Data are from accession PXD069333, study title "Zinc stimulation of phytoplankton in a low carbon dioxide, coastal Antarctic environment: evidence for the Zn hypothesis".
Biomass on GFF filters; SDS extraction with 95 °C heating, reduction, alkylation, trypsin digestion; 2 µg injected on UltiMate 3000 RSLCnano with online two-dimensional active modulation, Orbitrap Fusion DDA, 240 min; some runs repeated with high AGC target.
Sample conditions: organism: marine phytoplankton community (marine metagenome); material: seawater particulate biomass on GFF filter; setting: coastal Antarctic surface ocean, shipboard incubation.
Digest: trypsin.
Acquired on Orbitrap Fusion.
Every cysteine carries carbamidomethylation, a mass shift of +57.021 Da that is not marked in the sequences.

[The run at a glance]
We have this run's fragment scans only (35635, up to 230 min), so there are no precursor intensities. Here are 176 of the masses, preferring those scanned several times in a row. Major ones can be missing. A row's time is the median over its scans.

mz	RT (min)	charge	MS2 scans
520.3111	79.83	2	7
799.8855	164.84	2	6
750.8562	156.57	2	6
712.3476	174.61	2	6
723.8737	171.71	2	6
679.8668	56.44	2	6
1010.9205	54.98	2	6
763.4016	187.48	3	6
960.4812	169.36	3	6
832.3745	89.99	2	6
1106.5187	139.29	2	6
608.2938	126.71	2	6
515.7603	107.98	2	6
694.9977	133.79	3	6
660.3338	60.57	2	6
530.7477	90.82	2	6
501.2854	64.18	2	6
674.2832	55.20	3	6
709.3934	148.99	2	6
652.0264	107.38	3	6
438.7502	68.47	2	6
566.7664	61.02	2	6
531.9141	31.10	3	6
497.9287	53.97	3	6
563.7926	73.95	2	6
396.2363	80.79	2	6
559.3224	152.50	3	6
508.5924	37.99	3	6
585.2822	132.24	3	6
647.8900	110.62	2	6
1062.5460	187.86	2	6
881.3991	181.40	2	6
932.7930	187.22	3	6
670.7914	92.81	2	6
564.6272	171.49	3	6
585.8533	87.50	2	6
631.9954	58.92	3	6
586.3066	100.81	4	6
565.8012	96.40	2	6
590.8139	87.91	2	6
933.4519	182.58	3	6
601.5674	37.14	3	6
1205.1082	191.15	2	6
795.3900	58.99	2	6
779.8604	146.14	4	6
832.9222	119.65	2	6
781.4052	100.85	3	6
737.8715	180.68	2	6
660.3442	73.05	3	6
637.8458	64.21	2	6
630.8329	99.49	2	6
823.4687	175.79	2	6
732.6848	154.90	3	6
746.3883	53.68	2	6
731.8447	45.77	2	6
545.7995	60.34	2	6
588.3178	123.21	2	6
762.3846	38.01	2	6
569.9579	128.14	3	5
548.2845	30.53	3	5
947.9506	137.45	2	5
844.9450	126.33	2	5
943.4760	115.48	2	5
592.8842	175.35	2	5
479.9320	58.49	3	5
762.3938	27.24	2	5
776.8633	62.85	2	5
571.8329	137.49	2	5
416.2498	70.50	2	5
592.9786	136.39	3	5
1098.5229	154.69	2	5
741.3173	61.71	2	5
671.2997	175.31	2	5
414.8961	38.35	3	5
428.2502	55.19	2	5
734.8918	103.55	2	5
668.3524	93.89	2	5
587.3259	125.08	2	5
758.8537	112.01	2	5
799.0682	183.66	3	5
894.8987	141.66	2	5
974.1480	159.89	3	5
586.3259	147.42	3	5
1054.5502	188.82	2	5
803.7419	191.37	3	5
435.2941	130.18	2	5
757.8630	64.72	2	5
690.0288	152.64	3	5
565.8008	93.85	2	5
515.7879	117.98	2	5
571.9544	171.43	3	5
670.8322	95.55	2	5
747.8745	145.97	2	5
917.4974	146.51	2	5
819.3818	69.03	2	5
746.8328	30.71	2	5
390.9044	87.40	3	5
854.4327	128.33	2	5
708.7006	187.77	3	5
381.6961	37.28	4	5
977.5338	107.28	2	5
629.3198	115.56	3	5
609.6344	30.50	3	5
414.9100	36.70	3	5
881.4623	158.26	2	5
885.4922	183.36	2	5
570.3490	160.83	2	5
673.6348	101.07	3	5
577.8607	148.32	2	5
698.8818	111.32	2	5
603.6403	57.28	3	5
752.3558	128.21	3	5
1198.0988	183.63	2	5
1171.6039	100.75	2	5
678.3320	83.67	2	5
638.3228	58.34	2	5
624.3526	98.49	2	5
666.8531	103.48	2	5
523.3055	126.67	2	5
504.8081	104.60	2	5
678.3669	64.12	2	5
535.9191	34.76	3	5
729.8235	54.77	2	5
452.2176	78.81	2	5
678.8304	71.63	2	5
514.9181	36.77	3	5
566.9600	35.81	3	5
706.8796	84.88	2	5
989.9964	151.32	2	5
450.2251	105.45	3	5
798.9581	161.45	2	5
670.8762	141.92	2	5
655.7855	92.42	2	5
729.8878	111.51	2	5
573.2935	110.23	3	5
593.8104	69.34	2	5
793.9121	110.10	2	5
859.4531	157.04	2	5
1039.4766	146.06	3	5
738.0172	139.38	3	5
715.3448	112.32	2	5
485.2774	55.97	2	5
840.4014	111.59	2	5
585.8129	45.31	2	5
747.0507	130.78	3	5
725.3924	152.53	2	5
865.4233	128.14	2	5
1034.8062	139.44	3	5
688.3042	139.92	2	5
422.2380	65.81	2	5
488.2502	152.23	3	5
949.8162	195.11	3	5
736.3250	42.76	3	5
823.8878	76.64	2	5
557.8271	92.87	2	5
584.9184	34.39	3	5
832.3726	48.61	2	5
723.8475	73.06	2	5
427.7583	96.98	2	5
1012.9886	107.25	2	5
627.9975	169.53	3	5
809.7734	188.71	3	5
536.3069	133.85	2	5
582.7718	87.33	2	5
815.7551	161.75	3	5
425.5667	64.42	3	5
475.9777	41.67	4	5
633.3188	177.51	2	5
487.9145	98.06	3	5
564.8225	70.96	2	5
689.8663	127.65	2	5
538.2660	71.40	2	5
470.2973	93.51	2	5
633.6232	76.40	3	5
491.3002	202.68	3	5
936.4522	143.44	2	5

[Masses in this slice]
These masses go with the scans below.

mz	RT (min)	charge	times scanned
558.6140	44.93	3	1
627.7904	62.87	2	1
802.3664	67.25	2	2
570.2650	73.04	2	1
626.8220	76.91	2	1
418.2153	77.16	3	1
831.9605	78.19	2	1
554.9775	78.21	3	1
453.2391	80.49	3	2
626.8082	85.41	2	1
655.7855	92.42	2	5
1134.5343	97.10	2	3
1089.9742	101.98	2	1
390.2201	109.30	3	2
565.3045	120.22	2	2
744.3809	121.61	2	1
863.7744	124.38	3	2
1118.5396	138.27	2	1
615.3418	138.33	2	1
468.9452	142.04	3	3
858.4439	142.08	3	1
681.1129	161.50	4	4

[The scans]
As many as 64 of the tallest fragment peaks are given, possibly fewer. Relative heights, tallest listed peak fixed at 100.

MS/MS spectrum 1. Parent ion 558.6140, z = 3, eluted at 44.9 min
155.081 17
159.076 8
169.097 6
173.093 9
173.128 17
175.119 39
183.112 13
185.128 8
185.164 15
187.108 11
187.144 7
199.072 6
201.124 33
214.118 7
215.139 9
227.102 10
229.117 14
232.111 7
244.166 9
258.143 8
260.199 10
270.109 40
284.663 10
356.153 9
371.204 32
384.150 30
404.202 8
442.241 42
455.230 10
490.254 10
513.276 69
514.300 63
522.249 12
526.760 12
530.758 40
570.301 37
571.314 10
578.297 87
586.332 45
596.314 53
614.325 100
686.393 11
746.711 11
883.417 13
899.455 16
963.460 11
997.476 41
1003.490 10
Ions assigned:
614.325,b6
578.297,y5
513.276,b5
514.300,y5-64
596.314,b6-18
586.332,a6
442.241,b4
997.476,b10
530.758,y10^2
270.109,PGD internal
371.204,b3
384.150,PGDN internal
155.081,PG internal
899.455,y9-64
883.417,b9
522.249,y10-17^2
963.460,y9
260.199,y2
173.093,AT internal
214.118,NV internal
Hits: {"RVDAATPGDNVGM(ox)NIK": "more likely than not, 75%"}

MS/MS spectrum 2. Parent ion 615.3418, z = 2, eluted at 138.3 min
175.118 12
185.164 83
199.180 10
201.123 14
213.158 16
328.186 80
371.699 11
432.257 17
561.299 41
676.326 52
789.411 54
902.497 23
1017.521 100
Ions assigned:
1017.521,y9
185.164,a2
328.186,b3
789.411,y7
676.326,y6
561.299,y5
902.497,y8
432.257,y4
213.158,b2
175.118,y1
Hits: {"LVDLLDEAVSR": "almost certain, 99%"}

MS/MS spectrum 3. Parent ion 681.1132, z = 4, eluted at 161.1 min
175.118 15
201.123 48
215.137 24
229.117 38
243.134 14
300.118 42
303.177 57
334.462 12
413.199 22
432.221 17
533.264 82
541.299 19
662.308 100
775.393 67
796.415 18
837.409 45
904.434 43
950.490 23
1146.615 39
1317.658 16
Ions assigned:
662.308,y5
533.264,y4
775.393,y6
303.177,y2
201.123,a2
837.409,b8
904.434,y7
300.118,PSD internal
1146.615,b11-18
229.117,b2
215.137,LT internal
950.490,b9
413.199,PSDI internal
796.415,b15^2
432.221,y3
175.118,y1
243.134,LE internal
Hits: {"DLVATHEALTLKPSDILEIETEQR": "highly likely, 90%"}

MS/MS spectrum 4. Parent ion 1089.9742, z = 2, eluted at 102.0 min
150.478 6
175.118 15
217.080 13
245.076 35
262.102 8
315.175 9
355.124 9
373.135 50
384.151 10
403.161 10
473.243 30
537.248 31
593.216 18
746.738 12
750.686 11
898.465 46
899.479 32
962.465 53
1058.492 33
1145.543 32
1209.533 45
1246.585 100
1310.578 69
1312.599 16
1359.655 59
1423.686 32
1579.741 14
Ions assigned:
1246.585,y12-64
1310.578,y12
1359.655,y13-64
962.465,y9
373.135,b3
898.465,y9-64
1209.533,y11
245.076,b2
537.248,y5
473.243,y5-64
593.216,b5
175.118,y1
1579.741,y15-64
217.080,a2
384.151,YGY internal
355.124,b3-18
315.175,y3-64
Hits: {"DEQYGYITSCPTNLGTGM(ox)R": "almost certain, 99%"}

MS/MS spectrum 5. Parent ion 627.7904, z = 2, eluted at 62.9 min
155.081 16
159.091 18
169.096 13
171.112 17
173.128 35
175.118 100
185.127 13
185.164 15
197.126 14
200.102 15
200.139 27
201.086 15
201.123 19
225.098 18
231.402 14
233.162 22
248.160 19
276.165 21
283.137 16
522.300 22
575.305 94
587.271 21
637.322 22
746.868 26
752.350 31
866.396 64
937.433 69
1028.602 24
Ions assigned:
175.118,y1
937.433,y8
866.396,y7
173.128,VT-28 internal
752.350,y6
522.300,y4
637.322,y5
276.165,y2
201.123,VT internal
171.112,b2
Hits: {"LGM(ox)ANDDFVTR": "almost certain, 99%"}

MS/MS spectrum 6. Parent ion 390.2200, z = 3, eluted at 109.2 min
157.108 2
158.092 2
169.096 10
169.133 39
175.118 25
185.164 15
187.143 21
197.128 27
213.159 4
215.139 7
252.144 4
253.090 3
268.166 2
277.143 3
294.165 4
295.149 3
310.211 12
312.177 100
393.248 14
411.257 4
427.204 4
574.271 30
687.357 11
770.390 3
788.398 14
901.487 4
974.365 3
Ions assigned:
312.177,y2
169.133,PV-28 internal
574.271,y4
197.128,PV internal
175.118,y1
187.143,IT-28 internal
185.164,VI-28 internal
788.398,y6
310.211,PVI internal
687.357,y5
169.096,b2
215.139,IT internal
294.165,y2-18
427.204,y3
901.487,y7
411.257,PVIT internal
213.159,VI internal
770.390,y6-18
253.090,DH internal
295.149,y2-17
268.166,b3
158.092,y1-17
157.108,y1-18
Hits: {"APVITIFDHR": "almost certain, 99%"}

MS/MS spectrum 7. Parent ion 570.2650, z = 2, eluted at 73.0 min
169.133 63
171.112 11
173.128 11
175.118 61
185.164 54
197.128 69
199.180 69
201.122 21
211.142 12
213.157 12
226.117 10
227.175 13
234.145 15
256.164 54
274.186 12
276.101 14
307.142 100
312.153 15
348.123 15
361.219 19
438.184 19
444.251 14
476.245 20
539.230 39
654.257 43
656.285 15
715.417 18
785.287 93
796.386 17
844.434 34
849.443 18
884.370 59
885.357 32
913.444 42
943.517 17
Ions assigned:
307.142,y2
785.287,y6
884.370,y7
256.164,b3
654.257,y5
539.230,y4
438.184,y3
348.123,MDT internal
Hits: {"AAIVMDTMCK": "almost certain, 99%"}

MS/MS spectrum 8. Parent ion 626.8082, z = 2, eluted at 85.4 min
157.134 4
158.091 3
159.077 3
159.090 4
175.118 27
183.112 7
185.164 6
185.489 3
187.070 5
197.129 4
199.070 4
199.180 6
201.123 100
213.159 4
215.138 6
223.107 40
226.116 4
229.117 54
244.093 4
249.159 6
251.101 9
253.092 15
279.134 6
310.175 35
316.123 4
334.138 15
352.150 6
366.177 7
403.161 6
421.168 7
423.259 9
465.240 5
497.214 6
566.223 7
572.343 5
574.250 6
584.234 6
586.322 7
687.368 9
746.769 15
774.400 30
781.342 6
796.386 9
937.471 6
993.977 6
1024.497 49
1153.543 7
Ions assigned:
201.123,a2
229.117,b2
1024.497,y8
223.107,SY-28 internal
310.175,y2
774.400,y6
334.138,YST-18 internal
251.101,SY internal
423.259,y3
687.368,y5
1153.543,y9
586.322,y4
937.471,y7
352.150,YST internal
Hits: {"VESYSTYIYK": "almost certain, 99%"}

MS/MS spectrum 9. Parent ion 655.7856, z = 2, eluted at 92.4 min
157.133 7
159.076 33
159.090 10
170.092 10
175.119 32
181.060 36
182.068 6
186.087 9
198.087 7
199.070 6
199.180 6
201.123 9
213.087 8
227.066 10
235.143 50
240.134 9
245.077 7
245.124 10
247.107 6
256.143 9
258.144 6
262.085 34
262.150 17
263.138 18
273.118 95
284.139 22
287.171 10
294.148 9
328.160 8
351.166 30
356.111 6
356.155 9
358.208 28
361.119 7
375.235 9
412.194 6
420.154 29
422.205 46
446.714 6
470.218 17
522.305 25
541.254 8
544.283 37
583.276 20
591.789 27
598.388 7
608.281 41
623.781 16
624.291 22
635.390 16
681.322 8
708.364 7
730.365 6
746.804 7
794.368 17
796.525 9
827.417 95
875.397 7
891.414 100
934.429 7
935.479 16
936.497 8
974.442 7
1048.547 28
Ions assigned:
891.414,y7
273.118,b3
827.417,y7-64
422.205,y4
608.281,y5
544.283,y5-64
159.076,b2
351.166,y3
420.154,b4
358.208,y4-64
794.368,y6
470.218,PWW internal
623.781,precursor-64^2
159.090,imm W
245.124,a3
287.171,y3-64
356.155,b4-64
294.148,y2
541.254,PWWA internal
730.365,y6-64
Hits: {"SANM(ox)PWWAGM(ox)K": "almost certain, 99%"}

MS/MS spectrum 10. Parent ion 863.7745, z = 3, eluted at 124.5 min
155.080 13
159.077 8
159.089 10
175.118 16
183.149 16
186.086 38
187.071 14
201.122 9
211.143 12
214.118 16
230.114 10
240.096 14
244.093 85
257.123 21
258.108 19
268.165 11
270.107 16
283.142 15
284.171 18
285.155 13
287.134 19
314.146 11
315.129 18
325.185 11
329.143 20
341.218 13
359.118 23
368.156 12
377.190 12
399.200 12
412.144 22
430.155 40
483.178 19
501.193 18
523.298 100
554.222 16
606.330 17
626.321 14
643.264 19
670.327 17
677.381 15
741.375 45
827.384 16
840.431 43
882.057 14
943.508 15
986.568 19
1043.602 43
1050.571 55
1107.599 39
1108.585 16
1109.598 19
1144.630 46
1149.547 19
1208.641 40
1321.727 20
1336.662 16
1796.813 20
Ions assigned:
523.298,y5
244.093,b3
1050.571,y10
741.375,y7
1043.602,y11-64
840.431,y8
430.155,b5
1208.641,y12
1107.599,y11
186.086,AN internal
359.118,GDAD internal
412.144,b5-18
257.123,QQ internal
1321.727,y13
329.143,ADAA internal
643.264,b8
258.108,ADA internal
287.134,a4
483.178,b6-18
986.568,y10-64
501.193,b6
315.129,b4
284.171,y2
606.330,y6-64
670.327,y6
554.222,b7-18
827.384,b10
183.149,PI-28 internal
214.118,AAA internal
187.071,DA internal
155.080,GP internal
211.143,PI internal
377.190,PAAH internal
268.165,GPI internal
314.146,NAQ internal
159.077,TG internal
Hits: {"AGDADAAALANAQQLTGPIVAM(ox)PAAHK": "almost certain, 99%"}

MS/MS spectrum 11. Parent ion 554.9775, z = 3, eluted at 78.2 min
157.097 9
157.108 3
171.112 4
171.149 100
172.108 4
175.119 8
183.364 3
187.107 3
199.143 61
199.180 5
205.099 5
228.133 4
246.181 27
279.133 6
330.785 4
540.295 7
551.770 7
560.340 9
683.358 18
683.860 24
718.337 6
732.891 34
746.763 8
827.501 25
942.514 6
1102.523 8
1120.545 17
Ions assigned:
171.149,a2
199.143,b2
732.891,y16^2
246.181,y2
827.501,y9
683.860,y15^2 13C
683.358,y15^2
157.097,VG internal
560.340,y6
540.295,y11^2
942.514,y10
228.133,VGA internal
171.112,LG internal
187.107,SV internal
Hits: {"VVVGATGHDGPLGASVVK": "highly likely, 90%"}

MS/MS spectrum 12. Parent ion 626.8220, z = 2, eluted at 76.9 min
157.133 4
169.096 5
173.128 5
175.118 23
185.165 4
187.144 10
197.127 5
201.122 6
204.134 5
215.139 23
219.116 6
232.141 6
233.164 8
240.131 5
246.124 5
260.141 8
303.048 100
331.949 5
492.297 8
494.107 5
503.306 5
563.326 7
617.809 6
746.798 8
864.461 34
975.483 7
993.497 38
Ions assigned:
993.497,y9
864.461,y8
175.118,y1
492.297,y4
260.141,b2
563.326,y5
975.483,y9-18
617.809,precursor-18^2
232.141,y2
Hits: {"MKETAEAFLGR": "almost certain, 99%"}

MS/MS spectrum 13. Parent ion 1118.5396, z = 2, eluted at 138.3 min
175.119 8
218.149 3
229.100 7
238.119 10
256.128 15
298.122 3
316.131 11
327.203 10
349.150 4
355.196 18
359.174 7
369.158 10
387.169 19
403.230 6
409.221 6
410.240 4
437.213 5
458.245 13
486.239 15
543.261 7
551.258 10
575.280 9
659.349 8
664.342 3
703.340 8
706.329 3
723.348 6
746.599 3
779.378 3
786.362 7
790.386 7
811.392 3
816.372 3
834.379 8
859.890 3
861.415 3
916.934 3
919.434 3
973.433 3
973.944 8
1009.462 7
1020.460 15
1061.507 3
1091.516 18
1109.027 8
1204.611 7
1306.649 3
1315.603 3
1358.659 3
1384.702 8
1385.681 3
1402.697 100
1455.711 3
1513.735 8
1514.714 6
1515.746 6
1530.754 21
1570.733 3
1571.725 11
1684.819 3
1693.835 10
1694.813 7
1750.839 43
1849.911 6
Ions assigned:
1402.697,y13
1750.839,y16
1530.754,y14
387.169,b4
355.196,PSAV internal
1091.516,y10
256.128,PSA internal
486.239,b5
458.245,a5
316.131,b3
369.158,b4-18
1693.835,y15
238.119,PSA-18 internal
575.280,PSAVGY internal
659.349,y6
1513.735,y14-17
834.379,b8
175.119,y1
1384.702,y13-18
543.261,b6
359.174,a4
229.100,b2
1204.611,y11
790.386,y7
1849.911,y17
349.150,GYQ internal
1385.681,y13-17
706.329,b7
816.372,b8-18
919.434,y8
298.122,b3-18
916.934,y17-17^2
Hits: {"MPSAVGYQPTLATEMGGLQER": "almost certain, 99%"}

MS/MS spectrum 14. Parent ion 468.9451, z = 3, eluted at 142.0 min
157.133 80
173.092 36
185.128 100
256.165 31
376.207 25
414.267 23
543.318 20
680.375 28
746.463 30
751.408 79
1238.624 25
Ions assigned:
185.128,AL internal
157.133,AL-28 internal
751.408,y7
173.092,b2
256.165,ALA internal
680.375,y6
376.207,y7^2
414.267,y4
543.318,y5
Hits: {"TALALALAHELGPK": "highly likely, 90%"}

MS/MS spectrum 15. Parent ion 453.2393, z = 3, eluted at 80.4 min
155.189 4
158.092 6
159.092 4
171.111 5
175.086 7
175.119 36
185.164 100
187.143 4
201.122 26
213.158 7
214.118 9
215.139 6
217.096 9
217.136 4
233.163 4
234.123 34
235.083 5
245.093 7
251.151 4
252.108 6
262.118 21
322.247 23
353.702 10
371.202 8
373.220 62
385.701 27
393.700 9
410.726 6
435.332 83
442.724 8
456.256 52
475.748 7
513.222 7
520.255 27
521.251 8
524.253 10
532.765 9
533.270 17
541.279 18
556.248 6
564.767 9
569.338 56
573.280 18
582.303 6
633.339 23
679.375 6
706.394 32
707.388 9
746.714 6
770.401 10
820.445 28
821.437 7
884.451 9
Ions assigned:
185.164,a2
373.220,y3
569.338,y5-64
456.256,b4-18
175.119,y1
234.123,NF-28 internal
820.445,b7-18
520.255,y4
385.701,y6^2
633.339,y5
262.118,NF internal
573.280,y9^2
541.279,y9-64^2
770.401,y6
353.702,y6-64^2
564.767,y9-17^2
214.118,VN internal
442.724,y7^2
245.093,M(ox)P internal
213.158,b2
821.437,b7-17
513.222,NFNH internal
252.108,NH internal
410.726,b7-18^2
158.092,y1-17
251.151,HL internal
Hits: {"LVNFNHLM(ox)PTR": "almost certain, 99%"}

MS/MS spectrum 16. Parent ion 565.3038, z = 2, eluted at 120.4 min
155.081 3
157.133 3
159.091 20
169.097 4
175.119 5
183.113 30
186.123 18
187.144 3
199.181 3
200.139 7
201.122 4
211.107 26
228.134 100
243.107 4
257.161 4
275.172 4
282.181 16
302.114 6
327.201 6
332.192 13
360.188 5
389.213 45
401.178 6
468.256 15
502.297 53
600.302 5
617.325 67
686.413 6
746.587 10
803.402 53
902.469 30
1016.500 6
Ions assigned:
228.134,b2
617.325,y6
803.402,y7
502.297,y5
389.213,y4
902.469,y8
211.107,b2-17
159.091,imm W
332.192,y3
200.139,a2
302.114,WD internal
327.201,b3
401.178,VWD internal
600.302,y6-17
275.172,y2
243.107,GGQ internal
257.161,y2-18
Hits: {"LNVWDIGGQK": "almost certain, 99%"}

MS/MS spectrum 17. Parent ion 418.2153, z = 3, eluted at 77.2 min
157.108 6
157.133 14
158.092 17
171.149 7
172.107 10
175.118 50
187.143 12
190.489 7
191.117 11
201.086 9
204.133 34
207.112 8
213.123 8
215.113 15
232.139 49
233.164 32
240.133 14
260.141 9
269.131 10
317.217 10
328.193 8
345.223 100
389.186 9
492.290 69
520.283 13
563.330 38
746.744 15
The same neutral mass as scan 12, in a different charge state and at about the same time. Recurring here: that scan's b2, y1, y2, y4 and y5.
Ions assigned:
345.223,y3
492.290,y4
175.118,y1
232.139,y2
563.330,y5
158.092,y1-17
215.113,y2-17
389.186,b3
201.086,AE internal
260.141,b2
328.193,y3-17
157.108,y1-18
Hits: {"MKETAEAFLGR": "almost certain, 99%"}

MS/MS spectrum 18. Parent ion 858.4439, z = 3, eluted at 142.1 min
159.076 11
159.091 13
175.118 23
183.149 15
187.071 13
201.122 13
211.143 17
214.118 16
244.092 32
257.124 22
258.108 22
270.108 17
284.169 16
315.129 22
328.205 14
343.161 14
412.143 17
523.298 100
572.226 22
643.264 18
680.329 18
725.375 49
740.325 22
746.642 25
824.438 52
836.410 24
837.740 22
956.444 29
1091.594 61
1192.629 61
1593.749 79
Compared with scan 10, this peptide measures about 15.99 Da lighter. The peaks in common include that scan's b3, b4, b8, y2 and y5. Moved by the same mass: scan 10's y7 to 725.375, y8 to 824.438, y11 to 1091.594, y12 to 1192.629.
Ions assigned:
523.298,y5
1091.594,y11
1192.629,y12
824.438,y8
725.375,y7
244.092,b3
258.108,ADA internal
315.129,b4
257.124,QQ internal
572.226,b7
643.264,b8
211.143,PI internal
412.143,b5-18
284.169,y2
214.118,AAA internal
183.149,PI-28 internal
187.071,DA internal
159.076,TG internal
Hits: {"AGDADAAALANAQQLTGPIVAMPAAHK": "highly likely, 90%"}

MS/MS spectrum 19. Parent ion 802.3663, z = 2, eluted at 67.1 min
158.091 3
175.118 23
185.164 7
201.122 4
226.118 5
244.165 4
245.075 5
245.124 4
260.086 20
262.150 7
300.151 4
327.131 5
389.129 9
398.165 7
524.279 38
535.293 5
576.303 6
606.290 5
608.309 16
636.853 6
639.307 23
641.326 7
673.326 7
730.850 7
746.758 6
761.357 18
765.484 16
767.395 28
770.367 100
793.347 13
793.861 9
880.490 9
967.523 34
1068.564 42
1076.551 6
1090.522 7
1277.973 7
Ions assigned:
770.367,precursor-64^2
1068.564,y9
524.279,y4
967.523,y8
767.395,y6
639.307,y5
175.118,y1
260.086,b3
608.309,y10^2
880.490,y7
389.129,b4
262.150,y2
576.303,y10-64^2
245.075,DE internal
245.124,y2-17
201.122,SL internal
158.091,y1-17
Hits: {"SGDEM(ox)TSLKDYVSR": "almost certain, 99%"}

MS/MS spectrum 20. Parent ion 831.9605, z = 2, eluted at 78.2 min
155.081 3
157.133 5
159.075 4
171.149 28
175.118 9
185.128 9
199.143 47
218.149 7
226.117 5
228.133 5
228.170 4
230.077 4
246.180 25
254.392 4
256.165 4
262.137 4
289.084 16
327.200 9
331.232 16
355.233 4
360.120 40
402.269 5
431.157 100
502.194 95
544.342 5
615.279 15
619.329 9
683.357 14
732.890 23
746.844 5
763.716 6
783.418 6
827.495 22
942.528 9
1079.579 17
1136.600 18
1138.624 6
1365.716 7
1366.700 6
The same neutral mass as scan 11, at another charge and at about the same time. Recurring here: that scan's b2, y2, y9, y10, y15^2 and y16^2.
Ions assigned:
199.143,b2
171.149,a2
246.180,y2
732.890,y16^2
827.495,y9
1136.600,y12
1079.579,y11
683.357,y15^2
942.528,y10
619.329,y13^2
327.200,VVGA internal
1365.716,y15
228.133,VGA internal
355.233,b4
228.170,y2-18
256.165,VVG internal
Hits: {"VVVGATGHDGPLGASVVK": "almost certain, 99%"}

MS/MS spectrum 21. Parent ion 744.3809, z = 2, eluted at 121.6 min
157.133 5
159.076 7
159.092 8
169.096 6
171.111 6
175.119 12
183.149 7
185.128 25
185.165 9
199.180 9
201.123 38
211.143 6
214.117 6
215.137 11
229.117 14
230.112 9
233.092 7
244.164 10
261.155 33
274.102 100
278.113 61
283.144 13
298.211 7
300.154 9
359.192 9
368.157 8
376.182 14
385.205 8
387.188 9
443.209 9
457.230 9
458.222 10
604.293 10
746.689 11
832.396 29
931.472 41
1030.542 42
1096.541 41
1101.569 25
Ions assigned:
274.102,b3
1030.542,y9
931.472,y8
201.123,DI-28 internal
261.155,y2
832.396,y7
1101.569,y10
185.128,IA internal
229.117,DI internal
376.182,y3
458.222,b5
604.293,y5
443.209,VDID internal
359.192,a4
457.230,y8-18^2
387.188,b4
300.154,DIA internal
385.205,AVVD internal
159.076,b2
171.111,AV internal
157.133,IA-28 internal
Hits: {"TGDIAVVDIDIDNK": "almost certain, 99%"}

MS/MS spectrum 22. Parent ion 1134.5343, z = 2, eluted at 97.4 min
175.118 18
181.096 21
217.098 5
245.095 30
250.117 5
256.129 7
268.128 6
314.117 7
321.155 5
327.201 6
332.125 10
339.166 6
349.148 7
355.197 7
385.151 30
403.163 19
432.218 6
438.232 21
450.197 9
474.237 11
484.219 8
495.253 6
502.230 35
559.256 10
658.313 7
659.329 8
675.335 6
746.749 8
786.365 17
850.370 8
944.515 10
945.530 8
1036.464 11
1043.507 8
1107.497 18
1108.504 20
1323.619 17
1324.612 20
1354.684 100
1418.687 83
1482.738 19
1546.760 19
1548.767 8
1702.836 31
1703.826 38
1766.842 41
Ions assigned:
1354.684,y13-64
1418.687,y13
1766.842,y16
1703.826,y16-64 13C
502.230,b5
1702.836,y16-64
385.151,b4-18
245.095,b2
181.096,b2-64
438.232,b5-64
1108.504,y10 13C
403.163,b4
1546.760,y14
1482.738,y14-64
175.118,y1
1107.497,y10
474.237,a5
1036.464,y9
559.256,b6
332.125,b3
1043.507,y10-64
484.219,b5-18
850.370,b8
355.197,PSAV internal
256.129,PSA internal
314.117,b3-18
349.148,GYQ internal
658.313,b7-64
268.128,b3-64
495.253,b6-64
339.166,b4-64
432.218,y3
217.098,a2
Hits: {"M(ox)PSAVGYQPTLATEM(ox)GGLQER": "almost certain, 99%"}

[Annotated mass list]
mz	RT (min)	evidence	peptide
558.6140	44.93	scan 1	RVDAATPGDNVGM(ox)NIK (uncertain)
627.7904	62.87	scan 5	LGM(ox)ANDDFVTR
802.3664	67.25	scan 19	SGDEM(ox)TSLKDYVSR
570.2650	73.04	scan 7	AAIVMDTMCK
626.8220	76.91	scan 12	MKETAEAFLGR
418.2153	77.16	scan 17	MKETAEAFLGR
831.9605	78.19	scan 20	VVVGATGHDGPLGASVVK
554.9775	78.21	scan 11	VVVGATGHDGPLGASVVK
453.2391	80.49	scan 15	LVNFNHLM(ox)PTR
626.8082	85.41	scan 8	VESYSTYIYK
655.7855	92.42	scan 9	SANM(ox)PWWAGM(ox)K
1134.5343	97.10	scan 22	M(ox)PSAVGYQPTLATEM(ox)GGLQER
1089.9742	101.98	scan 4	DEQYGYITSCPTNLGTGM(ox)R
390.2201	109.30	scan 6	APVITIFDHR
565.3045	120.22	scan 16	LNVWDIGGQK
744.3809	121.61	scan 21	TGDIAVVDIDIDNK
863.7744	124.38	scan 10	AGDADAAALANAQQLTGPIVAM(ox)PAAHK
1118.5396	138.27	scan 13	MPSAVGYQPTLATEMGGLQER
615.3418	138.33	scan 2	LVDLLDEAVSR
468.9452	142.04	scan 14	TALALALAHELGPK
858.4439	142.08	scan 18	AGDADAAALANAQQLTGPIVAMPAAHK
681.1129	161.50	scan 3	DLVATHEALTLKPSDILEIETEQR